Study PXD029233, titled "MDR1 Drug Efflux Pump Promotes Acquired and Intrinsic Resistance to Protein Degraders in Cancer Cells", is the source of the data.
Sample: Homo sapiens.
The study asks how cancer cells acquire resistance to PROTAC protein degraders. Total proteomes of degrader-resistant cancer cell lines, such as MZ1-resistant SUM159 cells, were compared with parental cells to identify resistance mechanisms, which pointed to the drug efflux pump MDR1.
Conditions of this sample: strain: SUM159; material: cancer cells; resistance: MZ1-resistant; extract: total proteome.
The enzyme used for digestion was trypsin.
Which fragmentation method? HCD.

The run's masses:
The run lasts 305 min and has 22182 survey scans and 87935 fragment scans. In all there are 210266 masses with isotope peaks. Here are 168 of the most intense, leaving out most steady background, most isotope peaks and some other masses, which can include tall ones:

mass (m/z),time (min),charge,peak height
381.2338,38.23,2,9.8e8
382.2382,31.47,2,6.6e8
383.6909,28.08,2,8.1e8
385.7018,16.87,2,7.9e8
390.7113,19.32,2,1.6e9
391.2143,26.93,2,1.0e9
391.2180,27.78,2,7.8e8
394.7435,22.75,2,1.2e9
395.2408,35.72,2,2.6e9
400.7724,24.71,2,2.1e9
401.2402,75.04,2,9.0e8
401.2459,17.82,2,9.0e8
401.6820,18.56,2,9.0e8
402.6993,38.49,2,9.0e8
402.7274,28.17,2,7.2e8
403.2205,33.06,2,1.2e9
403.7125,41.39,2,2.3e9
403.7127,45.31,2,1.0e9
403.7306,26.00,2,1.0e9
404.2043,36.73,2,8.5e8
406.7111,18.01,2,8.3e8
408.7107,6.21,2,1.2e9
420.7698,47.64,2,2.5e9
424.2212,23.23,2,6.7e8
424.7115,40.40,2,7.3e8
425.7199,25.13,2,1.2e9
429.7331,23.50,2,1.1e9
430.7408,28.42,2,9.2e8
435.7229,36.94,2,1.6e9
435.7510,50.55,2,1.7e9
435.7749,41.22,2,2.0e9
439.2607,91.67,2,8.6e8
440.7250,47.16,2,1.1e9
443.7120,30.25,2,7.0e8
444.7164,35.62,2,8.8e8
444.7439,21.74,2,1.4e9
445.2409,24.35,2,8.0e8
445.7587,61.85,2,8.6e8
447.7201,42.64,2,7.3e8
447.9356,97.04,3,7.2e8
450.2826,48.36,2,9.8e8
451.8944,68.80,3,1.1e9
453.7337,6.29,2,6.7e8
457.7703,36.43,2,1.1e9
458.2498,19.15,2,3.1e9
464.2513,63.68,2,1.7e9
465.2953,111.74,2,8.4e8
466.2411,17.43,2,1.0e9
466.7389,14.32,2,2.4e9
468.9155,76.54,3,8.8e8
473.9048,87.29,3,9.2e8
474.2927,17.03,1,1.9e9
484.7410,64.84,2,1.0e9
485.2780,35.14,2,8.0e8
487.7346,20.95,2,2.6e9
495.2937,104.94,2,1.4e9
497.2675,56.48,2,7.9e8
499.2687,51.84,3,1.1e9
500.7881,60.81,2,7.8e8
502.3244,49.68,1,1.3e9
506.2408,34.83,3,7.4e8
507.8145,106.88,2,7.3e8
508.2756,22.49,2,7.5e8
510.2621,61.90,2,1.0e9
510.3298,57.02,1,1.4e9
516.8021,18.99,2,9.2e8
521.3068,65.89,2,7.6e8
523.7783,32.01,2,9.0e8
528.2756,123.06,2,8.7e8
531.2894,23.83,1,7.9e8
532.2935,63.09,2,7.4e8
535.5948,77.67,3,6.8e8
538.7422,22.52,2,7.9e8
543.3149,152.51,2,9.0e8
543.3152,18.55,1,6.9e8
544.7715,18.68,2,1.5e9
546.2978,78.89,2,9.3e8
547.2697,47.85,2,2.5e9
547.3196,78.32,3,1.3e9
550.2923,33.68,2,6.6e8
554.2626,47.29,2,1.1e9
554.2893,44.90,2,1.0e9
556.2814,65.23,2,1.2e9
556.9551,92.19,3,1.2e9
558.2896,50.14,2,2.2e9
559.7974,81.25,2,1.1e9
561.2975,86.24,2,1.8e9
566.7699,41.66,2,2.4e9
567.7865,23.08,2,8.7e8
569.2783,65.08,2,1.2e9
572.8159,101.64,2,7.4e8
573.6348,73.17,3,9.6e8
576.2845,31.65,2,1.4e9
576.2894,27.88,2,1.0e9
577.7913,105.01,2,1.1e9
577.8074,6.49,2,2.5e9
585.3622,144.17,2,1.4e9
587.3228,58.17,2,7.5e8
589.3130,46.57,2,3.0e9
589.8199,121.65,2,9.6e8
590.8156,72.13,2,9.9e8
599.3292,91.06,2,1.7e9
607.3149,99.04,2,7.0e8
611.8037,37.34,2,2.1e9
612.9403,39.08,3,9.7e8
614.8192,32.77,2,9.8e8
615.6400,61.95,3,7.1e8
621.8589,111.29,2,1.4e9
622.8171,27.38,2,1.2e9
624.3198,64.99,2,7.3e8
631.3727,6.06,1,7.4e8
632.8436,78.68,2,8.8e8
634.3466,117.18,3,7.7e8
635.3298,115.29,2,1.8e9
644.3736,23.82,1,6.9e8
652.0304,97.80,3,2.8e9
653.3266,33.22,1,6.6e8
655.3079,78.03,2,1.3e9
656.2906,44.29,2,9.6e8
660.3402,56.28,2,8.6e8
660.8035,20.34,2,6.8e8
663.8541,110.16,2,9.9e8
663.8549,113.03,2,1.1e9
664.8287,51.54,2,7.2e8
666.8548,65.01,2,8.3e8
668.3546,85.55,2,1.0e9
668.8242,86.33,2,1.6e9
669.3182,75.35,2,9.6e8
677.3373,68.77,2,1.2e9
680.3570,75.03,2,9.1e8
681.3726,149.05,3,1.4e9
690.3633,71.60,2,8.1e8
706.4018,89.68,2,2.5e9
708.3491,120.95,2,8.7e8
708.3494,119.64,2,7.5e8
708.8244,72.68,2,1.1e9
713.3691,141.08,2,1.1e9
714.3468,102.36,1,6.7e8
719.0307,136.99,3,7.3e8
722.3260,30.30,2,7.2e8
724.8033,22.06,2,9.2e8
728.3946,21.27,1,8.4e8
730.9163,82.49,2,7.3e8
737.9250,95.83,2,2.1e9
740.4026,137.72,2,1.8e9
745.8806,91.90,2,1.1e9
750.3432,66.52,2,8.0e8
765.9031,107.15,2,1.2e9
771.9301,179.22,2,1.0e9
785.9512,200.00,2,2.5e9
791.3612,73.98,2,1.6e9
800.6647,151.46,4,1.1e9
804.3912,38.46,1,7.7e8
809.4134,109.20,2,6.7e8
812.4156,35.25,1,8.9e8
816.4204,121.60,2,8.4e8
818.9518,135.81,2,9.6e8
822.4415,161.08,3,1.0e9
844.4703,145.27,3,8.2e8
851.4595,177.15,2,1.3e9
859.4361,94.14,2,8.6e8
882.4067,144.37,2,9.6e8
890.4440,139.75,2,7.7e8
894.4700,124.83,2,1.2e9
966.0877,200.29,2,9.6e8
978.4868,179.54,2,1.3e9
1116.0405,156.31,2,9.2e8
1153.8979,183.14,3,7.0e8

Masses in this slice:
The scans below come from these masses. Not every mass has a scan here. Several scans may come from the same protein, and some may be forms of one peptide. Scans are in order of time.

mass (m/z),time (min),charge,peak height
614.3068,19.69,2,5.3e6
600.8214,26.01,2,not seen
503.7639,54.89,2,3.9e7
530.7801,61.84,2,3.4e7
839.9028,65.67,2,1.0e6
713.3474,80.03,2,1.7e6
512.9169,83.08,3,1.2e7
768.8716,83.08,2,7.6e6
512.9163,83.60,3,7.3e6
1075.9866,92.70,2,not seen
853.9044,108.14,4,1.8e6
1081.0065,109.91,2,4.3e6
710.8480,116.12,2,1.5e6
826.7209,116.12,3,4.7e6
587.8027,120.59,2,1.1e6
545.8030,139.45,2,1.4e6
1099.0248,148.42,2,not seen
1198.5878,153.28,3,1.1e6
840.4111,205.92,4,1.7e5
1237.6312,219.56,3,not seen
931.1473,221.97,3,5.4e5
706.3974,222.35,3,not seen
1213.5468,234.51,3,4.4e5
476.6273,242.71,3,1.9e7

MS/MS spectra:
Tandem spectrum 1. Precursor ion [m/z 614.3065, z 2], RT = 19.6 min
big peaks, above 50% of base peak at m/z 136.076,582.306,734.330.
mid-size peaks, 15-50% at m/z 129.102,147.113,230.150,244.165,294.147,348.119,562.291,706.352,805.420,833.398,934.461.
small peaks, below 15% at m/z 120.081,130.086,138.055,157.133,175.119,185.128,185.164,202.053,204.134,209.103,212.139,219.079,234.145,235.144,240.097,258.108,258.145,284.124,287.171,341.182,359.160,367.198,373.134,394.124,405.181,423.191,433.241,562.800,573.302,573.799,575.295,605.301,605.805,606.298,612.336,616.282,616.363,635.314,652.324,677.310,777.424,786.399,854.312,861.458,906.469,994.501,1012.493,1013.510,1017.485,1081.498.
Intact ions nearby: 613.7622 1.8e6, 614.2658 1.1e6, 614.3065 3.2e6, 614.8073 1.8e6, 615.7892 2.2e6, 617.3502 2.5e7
Fragment annotation: 147.113 is y1 +K, 294.147 is y2 +M[+15.9949], 423.191 is y3 +E, 635.314 is b5, 706.352 is b6 +A, 805.420 is b7 +V, 934.461 is b8 +E, 1081.498 is b9 +M[+15.9949], 129.102 is y1-H2O, 130.086 is y1-NH3, 230.150 is y2-CH4SO, 405.181 is y3-H2O, 777.424 is a7, 906.469 is a8, 582.306 is precursor-CH4SO 2+, 605.301 is precursor-H2O 2+, 136.076 is immonium Y, 605.805 is precursor-H2O 2+ isotope
Candidate: RSDLYAVEM[+15.9949]K
Reliability: near certain, 99%
Alternatives: nothing close
Protein: Omega-amidase NIT2 (NIT2, Q9NQR4)

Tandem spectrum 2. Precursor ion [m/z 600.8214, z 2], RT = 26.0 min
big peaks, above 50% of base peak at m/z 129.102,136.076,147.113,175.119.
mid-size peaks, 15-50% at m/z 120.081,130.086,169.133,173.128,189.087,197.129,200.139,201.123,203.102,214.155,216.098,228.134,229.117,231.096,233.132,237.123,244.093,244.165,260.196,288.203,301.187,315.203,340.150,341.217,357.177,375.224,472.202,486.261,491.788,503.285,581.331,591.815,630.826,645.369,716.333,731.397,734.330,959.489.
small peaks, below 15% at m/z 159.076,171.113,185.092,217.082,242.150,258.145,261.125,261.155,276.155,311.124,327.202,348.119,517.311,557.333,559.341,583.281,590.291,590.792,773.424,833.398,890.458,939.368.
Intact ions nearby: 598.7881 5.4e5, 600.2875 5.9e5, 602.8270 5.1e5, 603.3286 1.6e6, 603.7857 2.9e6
Fragment annotation: 175.119 is y1 +R, 288.203 is y2 +L, 517.311 is y4 +TQ, 645.369 is y5 +Q, 773.424 is y6 +Q, 959.489 is y8 +DA, 242.150 is b2 +QL, 357.177 is b3 +D, 340.150 is b3-NH3, 214.155 is a2, 591.815 is precursor-H2O 2+
Candidate: QLDAQQTQLR
Reliability: near certain, 99%
Alternatives: nothing close
Protein: DNA excision repair protein ERCC-5 (ERCC5, P28715)

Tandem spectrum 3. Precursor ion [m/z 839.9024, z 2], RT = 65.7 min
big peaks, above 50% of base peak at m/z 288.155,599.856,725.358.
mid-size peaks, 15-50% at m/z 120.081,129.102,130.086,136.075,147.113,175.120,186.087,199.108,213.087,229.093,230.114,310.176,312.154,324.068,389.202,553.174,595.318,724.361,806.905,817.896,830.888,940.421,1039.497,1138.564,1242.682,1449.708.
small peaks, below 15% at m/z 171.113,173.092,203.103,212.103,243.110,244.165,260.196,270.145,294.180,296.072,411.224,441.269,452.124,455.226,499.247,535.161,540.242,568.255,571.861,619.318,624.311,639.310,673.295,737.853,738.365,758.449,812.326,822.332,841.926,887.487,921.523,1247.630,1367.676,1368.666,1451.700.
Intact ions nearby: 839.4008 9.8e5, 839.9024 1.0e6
Fragment annotation: 147.113 is y1 +K, 758.449 is y6, 921.523 is y7 +Y, 737.853 is y11 2+, 203.103 is b2 +TT, 129.102 is y1-H2O, 130.086 is y1-NH3, 1247.630 is y10-CH4SO, 806.905 is precursor-CH4SO 2+, 136.075 is immonium Y
Candidate: TTYDQM[+15.9949]YNDLLRK at M+2
Reliability: toss-up, 60%
Alternatives: nothing close
Protein: RNA polymerase II subunit A C-terminal domain phosphatase SSU72 (SSU72, Q9NP77), if the peptide is right

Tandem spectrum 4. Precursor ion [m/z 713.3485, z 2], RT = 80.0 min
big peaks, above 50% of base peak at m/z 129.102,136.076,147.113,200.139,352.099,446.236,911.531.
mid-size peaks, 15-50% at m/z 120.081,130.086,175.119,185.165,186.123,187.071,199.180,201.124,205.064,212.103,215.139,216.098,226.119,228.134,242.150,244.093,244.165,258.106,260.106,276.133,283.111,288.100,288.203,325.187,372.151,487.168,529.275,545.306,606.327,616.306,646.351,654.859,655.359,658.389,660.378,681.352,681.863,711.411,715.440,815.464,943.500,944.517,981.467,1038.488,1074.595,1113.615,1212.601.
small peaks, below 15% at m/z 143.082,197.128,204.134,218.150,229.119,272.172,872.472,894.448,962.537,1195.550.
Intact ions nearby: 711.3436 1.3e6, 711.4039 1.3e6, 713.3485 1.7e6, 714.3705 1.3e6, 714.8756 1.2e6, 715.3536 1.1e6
Fragment annotation: 175.119 is y1 +R, 446.236 is y4 +PSS, 545.306 is y5 +V, 658.389 is y6 +L, 911.531 is y9 +PGV, 1074.595 is y10 +Y, 205.064 is b2 +M[+15.9949]G, 352.099 is b3 +M[+15.9949], 288.100 is b3-CH4SO, 681.352 is precursor-CH4SO 2+, 136.076 is immonium Y
Candidate: M[+15.9949]GM[+15.9949]YPGVLVPSSR
Reliability: near certain, 99%
Alternatives: nothing close
Protein: Arylsulfatase A (ARSA, P15289)

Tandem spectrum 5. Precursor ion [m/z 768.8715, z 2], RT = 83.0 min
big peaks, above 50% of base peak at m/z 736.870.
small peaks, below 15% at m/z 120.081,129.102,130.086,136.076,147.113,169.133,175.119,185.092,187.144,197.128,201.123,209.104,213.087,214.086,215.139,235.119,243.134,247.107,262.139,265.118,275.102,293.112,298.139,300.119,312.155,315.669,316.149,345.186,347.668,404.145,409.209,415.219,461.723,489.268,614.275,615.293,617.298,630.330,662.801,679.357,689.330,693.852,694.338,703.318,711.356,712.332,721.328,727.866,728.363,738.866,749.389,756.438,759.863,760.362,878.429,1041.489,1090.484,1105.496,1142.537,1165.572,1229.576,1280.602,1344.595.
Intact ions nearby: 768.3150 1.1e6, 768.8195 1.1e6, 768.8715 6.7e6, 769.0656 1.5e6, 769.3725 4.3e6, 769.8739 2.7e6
Fragment annotation: 175.119 is y1 +R, 694.338 is y5, 461.723 is y7 2+ +LD, 711.356 is y12 2+, 316.149 is b3 +DSI, 415.219 is b4 +V, 615.293 is b6 +AE, 345.186 is y3-CH4SO, 630.330 is y5-CH4SO, 1105.496 is y9-NH3, 679.357 is y12-CH4SO 2+, 298.139 is b3-H2O, 1344.595 is b12-H2O, 736.870 is precursor-CH4SO 2+, 759.863 is precursor-H2O 2+, 760.362 is precursor-NH3 2+
Candidate: DSIVAELDREM[+15.9949]SR
Reliability: very likely, 90%
Alternatives: nothing close
Protein: Coatomer subunit epsilon (COPE, O14579)

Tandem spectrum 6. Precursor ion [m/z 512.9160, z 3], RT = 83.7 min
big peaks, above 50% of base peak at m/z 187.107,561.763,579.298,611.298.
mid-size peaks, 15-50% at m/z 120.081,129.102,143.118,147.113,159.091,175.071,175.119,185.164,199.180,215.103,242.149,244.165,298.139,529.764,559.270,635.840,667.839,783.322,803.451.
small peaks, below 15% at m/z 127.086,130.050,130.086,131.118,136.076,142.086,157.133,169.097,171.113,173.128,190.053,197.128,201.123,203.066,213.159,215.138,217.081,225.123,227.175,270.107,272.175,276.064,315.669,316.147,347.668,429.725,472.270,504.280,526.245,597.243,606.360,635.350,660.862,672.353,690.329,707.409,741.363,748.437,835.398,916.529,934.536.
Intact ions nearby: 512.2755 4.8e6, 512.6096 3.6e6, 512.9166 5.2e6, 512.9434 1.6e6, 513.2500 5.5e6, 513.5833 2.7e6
Fragment annotation: 175.119 is y1 +R, 347.668 is y5 2+, 526.245 is y8 2+ +ELD, 561.763 is y9 2+ +A, 611.298 is y10 2+ +V, 667.839 is y11 2+ +I, 203.066 is b2 +DS, 316.147 is b3 +I, 315.669 is y5-CH4SO 2+, 529.764 is y9-CH4SO 2+, 579.298 is y10-CH4SO 2+, 635.840 is y11-CH4SO 2+, 298.139 is b3-H2O, 175.071 is a2
Candidate: DSIVAELDREM[+15.9949]SR
Reliability: near certain, 99%
Alternatives: nothing close
Protein: Coatomer subunit epsilon (COPE, O14579)

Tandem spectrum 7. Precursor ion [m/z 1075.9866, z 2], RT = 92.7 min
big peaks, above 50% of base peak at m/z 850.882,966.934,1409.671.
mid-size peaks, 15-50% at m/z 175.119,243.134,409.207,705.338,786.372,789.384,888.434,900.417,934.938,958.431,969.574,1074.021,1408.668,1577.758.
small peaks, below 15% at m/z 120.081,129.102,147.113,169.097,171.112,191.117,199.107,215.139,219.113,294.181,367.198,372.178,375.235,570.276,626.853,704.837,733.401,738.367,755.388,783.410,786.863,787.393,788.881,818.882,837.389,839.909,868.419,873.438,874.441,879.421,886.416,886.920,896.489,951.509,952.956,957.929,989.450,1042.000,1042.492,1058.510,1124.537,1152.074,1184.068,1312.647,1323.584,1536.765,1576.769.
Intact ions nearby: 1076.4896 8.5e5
Fragment annotation: 966.934 is y17 2+, 219.113 is b2 +FA, 783.410 is b7, 951.509 is b9 +PA, 1312.647 is b12 +PTY, 934.938 is y17-CH4SO 2+, 957.929 is y17-H2O 2+, 958.431 is y17-NH3 2+, 886.416 is b16-H2O 2+, 191.117 is a2, 120.081 is immonium F, 886.920 is b16-H2O 2+ isotope
Candidate: FAPPVDRPAPTYSNM[+15.9949]EEVD
Reliability: toss-up, 60%
Alternatives: nothing close
Protein: Isoform 3 of Ubiquitin carboxyl-terminal hydrolase 19 (USP19, O94966-3) (or a close relative), if the peptide is right

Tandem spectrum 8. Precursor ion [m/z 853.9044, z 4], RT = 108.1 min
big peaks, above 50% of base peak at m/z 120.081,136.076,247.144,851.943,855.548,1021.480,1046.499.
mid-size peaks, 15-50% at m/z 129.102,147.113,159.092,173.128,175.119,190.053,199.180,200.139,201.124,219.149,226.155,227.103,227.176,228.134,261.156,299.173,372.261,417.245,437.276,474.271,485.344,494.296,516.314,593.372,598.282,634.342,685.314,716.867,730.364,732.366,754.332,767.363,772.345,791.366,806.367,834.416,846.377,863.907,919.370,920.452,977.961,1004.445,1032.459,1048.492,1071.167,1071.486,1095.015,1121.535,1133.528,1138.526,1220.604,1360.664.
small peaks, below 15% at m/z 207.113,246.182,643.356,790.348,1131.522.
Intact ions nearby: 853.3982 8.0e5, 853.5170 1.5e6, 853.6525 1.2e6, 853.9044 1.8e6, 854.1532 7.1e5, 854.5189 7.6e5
Fragment annotation: 147.113 is y1 +K, 372.261 is y3 +PK, 485.344 is y4 +L, 863.907 is y15 2+, 920.452 is y16 2+ +L, 977.961 is y17 2+ +D, 1021.480 is y18 2+ +S, 1095.015 is y19 2+ +F, 1138.526 is y20 2+ +S, 201.124 is b2 +LS, 129.102 is y1-H2O, 173.128 is a2, 120.081 is immonium F, 136.076 is immonium Y
Candidate: LSPPSSSAASSYSFSDLNSTRGDADM[+15.9949]YDLPKK at M+2
Reliability: very likely, 90%
Alternatives: nothing close
Protein: Emerin (EMD, P50402)

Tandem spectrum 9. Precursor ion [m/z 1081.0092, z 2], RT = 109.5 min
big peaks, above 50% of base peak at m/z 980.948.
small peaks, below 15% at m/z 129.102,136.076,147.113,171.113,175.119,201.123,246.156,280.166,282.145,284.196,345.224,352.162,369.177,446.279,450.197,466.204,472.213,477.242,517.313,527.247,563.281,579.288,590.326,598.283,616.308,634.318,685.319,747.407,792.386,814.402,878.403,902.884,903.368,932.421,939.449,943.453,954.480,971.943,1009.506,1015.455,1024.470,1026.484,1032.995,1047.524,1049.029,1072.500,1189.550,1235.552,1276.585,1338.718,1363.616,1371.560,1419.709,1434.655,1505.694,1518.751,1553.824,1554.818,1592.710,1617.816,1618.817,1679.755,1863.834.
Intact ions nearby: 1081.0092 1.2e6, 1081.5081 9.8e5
Fragment annotation: 175.119 is y1 +R, 477.242 is y4 +NST, 590.326 is y5 +L, 792.386 is y7 +SD, 939.449 is y8 +F, 1026.484 is y9 +S, 1189.550 is y10 +Y, 1276.585 is y11 +S, 1363.616 is y12 +S, 1434.655 is y13 +A, 1505.694 is y14 +A, 1592.710 is y15 +S, 1679.755 is y16 +S, 1863.834 is y18 +PS, 932.421 is y18 2+, 980.948 is y19 2+ +P, 1024.470 is y20 2+ +S, 201.123 is b2 +LS, 971.943 is y19-H2O 2+, 1015.455 is y20-H2O 2+, 280.166 is b3-H2O, 1072.500 is precursor-NH3 2+, 282.145 is internal-SPP, 369.177 is internal-SPPS, 527.247 is internal-PPSSSA, 136.076 is immonium Y
Candidate: LSPPSSSAASSYSFSDLNSTR
Reliability: near certain, 99%
Alternatives: nothing close
Protein: Emerin (EMD, P50402)

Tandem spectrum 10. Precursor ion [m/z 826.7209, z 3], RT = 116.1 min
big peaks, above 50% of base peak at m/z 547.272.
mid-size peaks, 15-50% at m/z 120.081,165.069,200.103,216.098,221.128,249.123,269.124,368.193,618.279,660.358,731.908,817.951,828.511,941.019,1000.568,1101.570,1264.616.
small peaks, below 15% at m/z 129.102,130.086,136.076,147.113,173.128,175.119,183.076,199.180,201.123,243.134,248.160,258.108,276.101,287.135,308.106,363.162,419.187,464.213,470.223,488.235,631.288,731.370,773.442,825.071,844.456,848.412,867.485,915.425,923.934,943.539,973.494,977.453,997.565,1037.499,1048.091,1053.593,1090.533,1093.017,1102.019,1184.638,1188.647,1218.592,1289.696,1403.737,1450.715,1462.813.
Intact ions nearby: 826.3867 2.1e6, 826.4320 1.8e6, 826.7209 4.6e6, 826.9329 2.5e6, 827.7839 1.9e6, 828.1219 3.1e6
Fragment annotation: none
Candidate: no reliable match

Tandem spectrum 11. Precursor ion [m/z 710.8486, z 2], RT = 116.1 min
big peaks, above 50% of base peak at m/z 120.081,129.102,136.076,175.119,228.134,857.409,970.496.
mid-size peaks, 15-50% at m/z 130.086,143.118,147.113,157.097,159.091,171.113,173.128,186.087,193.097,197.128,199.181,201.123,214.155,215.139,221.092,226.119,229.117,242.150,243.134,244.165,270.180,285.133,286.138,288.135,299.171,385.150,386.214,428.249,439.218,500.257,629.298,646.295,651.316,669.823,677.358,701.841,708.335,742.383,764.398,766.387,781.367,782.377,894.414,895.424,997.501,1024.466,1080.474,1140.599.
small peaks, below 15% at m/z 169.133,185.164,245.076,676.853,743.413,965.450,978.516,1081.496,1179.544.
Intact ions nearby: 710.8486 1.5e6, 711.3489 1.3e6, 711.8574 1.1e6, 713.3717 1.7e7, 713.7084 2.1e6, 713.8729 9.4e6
Fragment annotation: 175.119 is y1 +R, 708.335 is y6, 894.414 is y7 +W, 965.450 is y8 +A, 1080.474 is y9 +D, 1179.544 is y10 +V, 242.150 is b2 +QL, 439.218 is b4-NH3, 214.155 is a2, 701.841 is precursor-H2O 2+, 159.091 is immonium W, 895.424 is y7 isotope
Candidate: QLVDAWIEM[+15.9949]GSR
Reliability: very likely, 90%
Alternatives: nothing close
Protein: Vacuolar protein sorting-associated protein 18 homolog (VPS18, Q9P253)

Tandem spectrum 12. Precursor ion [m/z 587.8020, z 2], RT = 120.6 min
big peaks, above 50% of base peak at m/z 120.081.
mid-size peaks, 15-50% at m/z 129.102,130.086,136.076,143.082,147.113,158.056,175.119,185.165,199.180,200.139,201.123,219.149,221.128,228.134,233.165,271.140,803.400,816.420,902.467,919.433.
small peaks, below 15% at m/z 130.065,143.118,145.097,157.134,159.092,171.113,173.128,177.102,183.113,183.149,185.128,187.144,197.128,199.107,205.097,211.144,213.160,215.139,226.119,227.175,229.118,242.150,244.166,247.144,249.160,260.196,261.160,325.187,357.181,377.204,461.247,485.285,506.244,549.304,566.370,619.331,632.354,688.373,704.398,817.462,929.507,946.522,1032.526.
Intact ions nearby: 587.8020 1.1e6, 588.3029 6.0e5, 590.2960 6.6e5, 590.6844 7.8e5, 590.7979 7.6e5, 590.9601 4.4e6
Fragment annotation: 147.113 is y1 +K, 244.166 is y2 +P, 1032.526 is y9, 143.082 is b2 +AA, 129.102 is y1-H2O, 130.086 is y1-NH3, 226.119 is b3-H2O
Candidate: AATAQNIM[+15.9949]NPK
Reliability: toss-up, 60%
Alternatives: MPEM[+15.9949]NIKAPK (long shot, 5%)
Different peptides fit this precursor.
Protein: Ankyrin repeat and SAM domain-containing protein 4B (ANKS4B, Q8N8V4), if the peptide is right

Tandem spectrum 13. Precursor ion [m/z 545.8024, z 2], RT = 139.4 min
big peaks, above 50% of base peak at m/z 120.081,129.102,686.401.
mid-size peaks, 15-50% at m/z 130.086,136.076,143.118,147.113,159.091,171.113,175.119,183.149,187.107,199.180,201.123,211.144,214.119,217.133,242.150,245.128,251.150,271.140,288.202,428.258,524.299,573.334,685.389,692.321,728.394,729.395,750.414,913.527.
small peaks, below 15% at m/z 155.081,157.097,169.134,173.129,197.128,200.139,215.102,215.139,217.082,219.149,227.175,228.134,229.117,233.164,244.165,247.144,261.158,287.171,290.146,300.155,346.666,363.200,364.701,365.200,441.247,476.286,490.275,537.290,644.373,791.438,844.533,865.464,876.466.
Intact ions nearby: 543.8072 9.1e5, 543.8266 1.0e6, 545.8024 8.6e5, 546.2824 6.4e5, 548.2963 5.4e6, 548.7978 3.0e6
Fragment annotation: 175.119 is y1 +R, 290.146 is y2 +D, 728.394 is y6, 364.701 is y6 2+, 363.200 is b3 +KFS, 476.286 is b4 +I, 573.334 is b5 +P, 287.171 is b5 2+, 537.290 is precursor-NH3 2+, 120.081 is immonium F
Candidate: KFSIPDLDR
Reliability: very likely, 90%
Alternatives: nothing close
Protein: Protein DPCD (DPCD, Q9BVM2)

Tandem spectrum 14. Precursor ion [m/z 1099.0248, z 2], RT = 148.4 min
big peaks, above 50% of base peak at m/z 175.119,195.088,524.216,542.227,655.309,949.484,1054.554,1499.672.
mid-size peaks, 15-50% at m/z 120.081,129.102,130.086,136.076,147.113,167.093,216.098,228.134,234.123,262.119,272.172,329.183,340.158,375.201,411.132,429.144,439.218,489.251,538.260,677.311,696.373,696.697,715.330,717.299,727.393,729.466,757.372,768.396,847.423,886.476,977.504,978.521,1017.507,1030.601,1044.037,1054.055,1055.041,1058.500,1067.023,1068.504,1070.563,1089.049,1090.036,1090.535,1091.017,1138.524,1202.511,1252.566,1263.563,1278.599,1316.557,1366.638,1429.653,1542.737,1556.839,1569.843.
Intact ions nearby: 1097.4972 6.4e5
Fragment annotation: 175.119 is y1 +R, 715.330 is y6, 1202.511 is y11, 1316.557 is y12 +N, 1429.653 is y13 +L, 1542.737 is y14 +L, 429.144 is b4, 542.227 is b5 +L, 655.309 is b6 +L, 768.396 is b7 +L, 1138.524 is y11-CH4SO, 1252.566 is y12-CH4SO, 411.132 is b4-H2O, 524.216 is b5-H2O, 977.504 is b9-H2O, 1067.023 is precursor-CH4SO 2+
Candidate: C[+39.9949]SPTLLLLNGQAAC[+57.0215]HM[+15.9949]AQGR
Reliability: long shot, 35%
Alternatives: nothing close
Protein: Coatomer subunit epsilon (COPE, O14579), if the peptide is right

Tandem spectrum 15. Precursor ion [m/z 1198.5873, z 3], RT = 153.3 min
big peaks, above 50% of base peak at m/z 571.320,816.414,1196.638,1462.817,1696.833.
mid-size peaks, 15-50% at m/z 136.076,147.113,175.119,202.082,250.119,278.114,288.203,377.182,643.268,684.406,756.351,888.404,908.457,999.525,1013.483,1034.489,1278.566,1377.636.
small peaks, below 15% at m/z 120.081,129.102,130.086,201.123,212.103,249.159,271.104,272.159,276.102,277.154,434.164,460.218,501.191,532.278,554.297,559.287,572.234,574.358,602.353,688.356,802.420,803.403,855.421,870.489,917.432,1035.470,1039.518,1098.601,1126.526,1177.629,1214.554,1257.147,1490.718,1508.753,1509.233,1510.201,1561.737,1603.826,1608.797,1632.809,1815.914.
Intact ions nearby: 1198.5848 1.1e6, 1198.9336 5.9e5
Fragment annotation: 147.113 is y1 +K, 602.353 is y6, 816.414 is y14 2+, 1815.914 is y16 +PS, 908.457 is y16 2+, 1257.147 is y23 2+, 1508.753 is y27 2+, 1608.797 is y29 2+ +TV, 278.114 is b2 +NY, 377.182 is b3 +V, 129.102 is y1-H2O, 130.086 is y1-NH3, 201.123 is y4-NH3 2+, 460.218 is b4-H2O, 559.287 is b5-H2O, 250.119 is a2, 272.159 is internal-LTG, 136.076 is immonium Y
Candidate: NYVTVM[+15.9949]QNNPLTSGLEPSPPQC[+57.0215]DYIRPSLTGK at M+1
Reliability: likely, 75%
Alternatives: NYVTVM[+15.9949]QN[+0.9840]NPLTSGLEPSPPQC[+57.0215]DYIRPSLTGK (long shot, 5%); NYVTVM[+15.9949]QNN[+0.9840]PLTSGLEPSPPQC[+57.0215]DYIRPSLTGK (long shot, 5%)
Deamidation and a 13C precursor both add about 1 Da.
Protein: SH2/SH3 adapter protein NCK1 (NCK1, P16333)

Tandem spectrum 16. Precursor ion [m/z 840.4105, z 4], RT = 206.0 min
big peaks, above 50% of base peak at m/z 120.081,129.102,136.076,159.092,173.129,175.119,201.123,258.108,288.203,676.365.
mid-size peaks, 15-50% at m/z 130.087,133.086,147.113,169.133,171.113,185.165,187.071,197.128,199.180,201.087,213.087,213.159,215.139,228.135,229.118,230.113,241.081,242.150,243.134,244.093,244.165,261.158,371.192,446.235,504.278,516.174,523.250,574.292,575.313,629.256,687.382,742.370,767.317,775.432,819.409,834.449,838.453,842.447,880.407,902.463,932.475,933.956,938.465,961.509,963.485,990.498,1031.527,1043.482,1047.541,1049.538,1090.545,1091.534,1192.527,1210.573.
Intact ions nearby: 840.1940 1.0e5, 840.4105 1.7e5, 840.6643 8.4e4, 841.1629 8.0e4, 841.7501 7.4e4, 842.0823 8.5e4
Fragment annotation: 175.119 is y1 +R, 819.409 is y13 2+, 933.956 is y15 2+ +TQ, 990.498 is y16 2+ +I, 767.317 is b8, 880.407 is b9 +I, 136.076 is immonium Y
Candidate: EPGEADPAIQEELITQYLAELRNPEEM[+15.9949]TR
Reliability: toss-up, 60%
Alternatives: nothing close
Protein: Tubulin-specific chaperone D (TBCD, Q9BTW9), if the peptide is right

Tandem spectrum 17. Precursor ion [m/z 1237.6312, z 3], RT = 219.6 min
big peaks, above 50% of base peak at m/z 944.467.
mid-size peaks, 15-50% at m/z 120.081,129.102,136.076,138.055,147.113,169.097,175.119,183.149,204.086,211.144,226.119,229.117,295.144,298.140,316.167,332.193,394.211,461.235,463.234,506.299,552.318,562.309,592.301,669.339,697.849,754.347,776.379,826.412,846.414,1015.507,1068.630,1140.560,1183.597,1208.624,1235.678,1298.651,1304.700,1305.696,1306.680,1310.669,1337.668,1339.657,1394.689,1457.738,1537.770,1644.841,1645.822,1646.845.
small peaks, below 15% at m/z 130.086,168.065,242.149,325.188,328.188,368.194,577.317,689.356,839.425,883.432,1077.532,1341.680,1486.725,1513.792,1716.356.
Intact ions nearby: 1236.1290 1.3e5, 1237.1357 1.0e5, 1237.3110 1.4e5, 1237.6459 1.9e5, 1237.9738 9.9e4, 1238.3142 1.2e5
Fragment annotation: 147.113 is y1 +K, 332.193 is y3 +GQ, 461.235 is y4 +E, 776.379 is y7 +SEV, 944.467 is y9 +PA, 1015.507 is y10 +A, 1183.597 is y12 +PA, 592.301 is y12 2+, 1337.668 is y14 +PG, 669.339 is y14 2+, 1394.689 is y15 +G, 697.849 is y15 2+, 846.414 is y18 2+ +PAE, 295.144 is b2 +FF, 394.211 is b3 +V, 129.102 is y1-H2O, 130.086 is y1-NH3, 463.234 is b4-H2O, 169.097 is internal-PA, 226.119 is internal-GPA, 229.117 is internal-LN[+0.9840], 298.140 is internal-PAE, 328.188 is internal-VLD, 368.194 is internal-VPGN, 552.318 is internal-PGNVLA, 120.081 is immonium F
Candidate: FFVSVPGNVLATLN[+0.9840]GSVLDSPAEGPGPAAPASEVEGQK at M+1
Reliability: toss-up, 55%
Alternatives: FFVSVPGNVLATLNGSVLDSPAEGPGPAAPASEVEGQK at M+2 (long shot, 25%); FFVSVPGN[+0.9840]VLATLNGSVLDSPAEGPGPAAPASEVEGQK at M+1 (long shot, 10%)
Deamidation and a 13C precursor both add about 1 Da.
Protein: C-Jun-amino-terminal kinase-interacting protein 3 (MAPK8IP3, Q9UPT6)

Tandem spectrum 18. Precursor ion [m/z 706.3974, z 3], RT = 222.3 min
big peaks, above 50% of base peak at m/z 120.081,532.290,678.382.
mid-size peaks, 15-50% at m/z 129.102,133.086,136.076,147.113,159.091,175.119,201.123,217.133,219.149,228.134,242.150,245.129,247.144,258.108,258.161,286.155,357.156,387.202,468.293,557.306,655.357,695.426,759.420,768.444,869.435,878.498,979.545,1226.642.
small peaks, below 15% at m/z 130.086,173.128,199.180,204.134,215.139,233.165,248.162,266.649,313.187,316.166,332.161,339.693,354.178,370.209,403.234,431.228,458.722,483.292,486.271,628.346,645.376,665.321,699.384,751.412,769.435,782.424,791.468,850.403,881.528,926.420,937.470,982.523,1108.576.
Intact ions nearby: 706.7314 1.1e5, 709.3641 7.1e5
Fragment annotation: 147.113 is y1 +K, 248.162 is y2 +T, 678.382 is y6, 339.693 is y6 2+, 791.468 is y7 +L, 878.498 is y8 +S, 979.545 is y9 +T, 1108.576 is y10 +E, 286.155 is b2 +WV, 655.357 is b5 +LQQ, 768.444 is b6 +L, 881.528 is b7 +I, 129.102 is y1-H2O, 130.086 is y1-NH3, 751.412 is b6-NH3, 258.161 is a2, 332.161 is internal-PSF, 370.209 is internal-LQQ, 431.228 is internal-PSFV, 483.292 is internal-LQQL, 120.081 is immonium F, 159.091 is immonium W
Candidate: WVLQQLIQETSLPSFVTK
Reliability: near certain, 99%
Alternatives: nothing close
Protein: Protein prenyltransferase alpha subunit repeat-containing protein 1 (PTAR1, Q7Z6K3)

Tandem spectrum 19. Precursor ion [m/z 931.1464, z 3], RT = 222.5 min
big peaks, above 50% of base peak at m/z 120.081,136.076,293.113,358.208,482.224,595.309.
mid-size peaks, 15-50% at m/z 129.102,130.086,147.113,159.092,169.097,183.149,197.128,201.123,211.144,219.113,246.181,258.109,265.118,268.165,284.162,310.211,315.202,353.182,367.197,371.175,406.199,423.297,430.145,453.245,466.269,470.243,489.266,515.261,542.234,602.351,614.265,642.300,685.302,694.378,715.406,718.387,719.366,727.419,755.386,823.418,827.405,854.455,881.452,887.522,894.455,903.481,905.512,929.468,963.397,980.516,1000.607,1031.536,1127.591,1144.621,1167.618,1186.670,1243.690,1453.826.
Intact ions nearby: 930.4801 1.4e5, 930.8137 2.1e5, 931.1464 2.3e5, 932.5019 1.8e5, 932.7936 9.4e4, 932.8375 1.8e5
Fragment annotation: 147.113 is y1 +K, 246.181 is y2 +V, 489.266 is y5 +AGD, 602.351 is y6 +L, 887.522 is y9 +ATI, 1000.607 is y10 +I, 1186.670 is y12 +GE, 1031.536 is y19 2+, 371.175 is b3 +C[+57.0215]PL, 470.243 is b4 +V, 827.405 is b8, 129.102 is y1-H2O, 130.086 is y1-NH3, 310.211 is internal-PLV, 120.081 is immonium F, 159.092 is immonium W
Candidate: C[+57.0215]PLVGSNVPWAFM[+15.9949]QGEIATILAGDVK at M+2
Reliability: very likely, 85%
Alternatives: nothing close
Protein: Probable E3 ubiquitin-protein ligase IRF2BPL (IRF2BPL, Q9H1B7) (or a close relative)

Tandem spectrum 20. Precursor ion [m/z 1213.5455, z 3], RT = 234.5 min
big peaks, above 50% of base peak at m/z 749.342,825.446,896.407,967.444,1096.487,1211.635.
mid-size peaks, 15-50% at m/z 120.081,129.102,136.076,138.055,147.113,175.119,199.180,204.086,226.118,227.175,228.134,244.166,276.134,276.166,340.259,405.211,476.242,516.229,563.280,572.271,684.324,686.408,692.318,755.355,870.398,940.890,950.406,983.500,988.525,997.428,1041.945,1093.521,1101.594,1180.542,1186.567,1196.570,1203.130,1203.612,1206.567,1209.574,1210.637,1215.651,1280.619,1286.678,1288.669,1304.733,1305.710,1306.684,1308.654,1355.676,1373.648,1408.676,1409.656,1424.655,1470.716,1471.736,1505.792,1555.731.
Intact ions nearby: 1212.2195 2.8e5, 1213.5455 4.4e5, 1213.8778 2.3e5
Fragment annotation: 175.119 is y1 +R, 276.166 is y2 +T, 405.211 is y3 +E, 476.242 is y4 +A, 563.280 is y5 +S, 692.318 is y6 +E, 749.342 is y7 +G, 896.407 is y8 +F, 967.444 is y9 +A, 1096.487 is y10 +E, 1209.574 is y11 +L, 1280.619 is y12 +A, 1408.676 is y14 +GA, 1555.731 is y15 +F, 516.229 is b5, 684.324 is b7 +PA, 755.355 is b8 +A, 950.406 is y9-NH3, 244.166 is a3, 276.134 is internal-AFG, 120.081 is immonium F
Candidate: ALSDEPAAGGPEEEAEDETLAFGAALEAFGESAETR at M+1
Reliability: very likely, 90%
Alternatives: nothing close
Protein: Tubulin-specific chaperone D (TBCD, Q9BTW9)

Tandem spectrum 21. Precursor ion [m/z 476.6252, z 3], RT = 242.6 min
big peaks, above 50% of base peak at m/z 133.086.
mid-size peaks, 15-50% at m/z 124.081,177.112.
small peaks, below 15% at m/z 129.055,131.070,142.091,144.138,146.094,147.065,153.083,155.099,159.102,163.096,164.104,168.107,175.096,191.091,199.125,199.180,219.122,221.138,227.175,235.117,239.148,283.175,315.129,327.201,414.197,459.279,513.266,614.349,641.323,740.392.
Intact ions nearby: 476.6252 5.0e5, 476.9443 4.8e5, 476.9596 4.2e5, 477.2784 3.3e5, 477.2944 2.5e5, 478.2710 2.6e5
Fragment annotation: 177.112 is b3-H2O 2+
Candidate: KELILSGTLN[+0.9840]PIK at M+1
Reliability: toss-up, 40%
Alternatives: KELILSGTLNPIK at M+2 (long shot, 10%)
Deamidation and a 13C precursor both add about 1 Da.
Protein: Protein prenyltransferase alpha subunit repeat-containing protein 1 (PTAR1, Q7Z6K3), if the peptide is right

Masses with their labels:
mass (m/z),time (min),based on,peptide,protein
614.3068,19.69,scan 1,RSDLYAVEM[+15.9949]K,NIT2
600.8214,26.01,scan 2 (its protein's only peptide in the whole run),QLDAQQTQLR,ERCC5 (rests on one peptide)
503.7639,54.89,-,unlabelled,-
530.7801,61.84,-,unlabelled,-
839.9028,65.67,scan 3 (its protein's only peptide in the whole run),TTYDQM[+15.9949]YNDLLRK at M+2 (uncertain),"SSU72, if the peptide is right (rests on one peptide)"
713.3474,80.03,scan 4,M[+15.9949]GM[+15.9949]YPGVLVPSSR,ARSA
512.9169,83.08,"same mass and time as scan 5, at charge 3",DSIVAELDREM[+15.9949]SR,COPE
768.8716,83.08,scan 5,DSIVAELDREM[+15.9949]SR,COPE
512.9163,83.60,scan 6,DSIVAELDREM[+15.9949]SR,COPE
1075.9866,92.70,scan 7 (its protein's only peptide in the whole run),FAPPVDRPAPTYSNM[+15.9949]EEVD (uncertain),"USP19 (or a close relative), if the peptide is right (rests on one peptide)"
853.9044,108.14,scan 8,LSPPSSSAASSYSFSDLNSTRGDADM[+15.9949]YDLPKK at M+2,EMD
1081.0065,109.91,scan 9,LSPPSSSAASSYSFSDLNSTR,EMD
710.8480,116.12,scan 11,QLVDAWIEM[+15.9949]GSR,VPS18
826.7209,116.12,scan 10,unlabelled,-
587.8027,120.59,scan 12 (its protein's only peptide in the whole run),AATAQNIM[+15.9949]NPK (uncertain),"ANKS4B, if the peptide is right (rests on one peptide)"
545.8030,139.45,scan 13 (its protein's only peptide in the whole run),KFSIPDLDR,DPCD (rests on one peptide)
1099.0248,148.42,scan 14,C[+39.9949]SPTLLLLNGQAAC[+57.0215]HM[+15.9949]AQGR (only a guess),"COPE, if the peptide is right"
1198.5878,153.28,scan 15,NYVTVM[+15.9949]QNNPLTSGLEPSPPQC[+57.0215]DYIRPSLTGK at M+1 (uncertain),NCK1
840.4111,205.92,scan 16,EPGEADPAIQEELITQYLAELRNPEEM[+15.9949]TR (uncertain),"TBCD, if the peptide is right"
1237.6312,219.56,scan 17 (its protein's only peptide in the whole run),FFVSVPGNVLATLN[+0.9840]GSVLDSPAEGPGPAAPASEVEGQK at M+1 (uncertain),MAPK8IP3 (rests on one peptide)
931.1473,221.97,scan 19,C[+57.0215]PLVGSNVPWAFM[+15.9949]QGEIATILAGDVK at M+2,IRF2BPL (or a close relative)
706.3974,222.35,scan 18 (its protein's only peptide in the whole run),WVLQQLIQETSLPSFVTK,PTAR1 (rests on one peptide)
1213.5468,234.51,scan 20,ALSDEPAAGGPEEEAEDETLAFGAALEAFGESAETR at M+1,TBCD
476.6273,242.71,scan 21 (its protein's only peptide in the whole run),KELILSGTLN[+0.9840]PIK at M+1 (only a guess),"PTAR1, if the peptide is right (rests on one peptide)"

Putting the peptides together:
- Scans 8 and 9: 2 peptides of Emerin (EMD, P50402). These scans cover residues 48-79 of its 254 residues.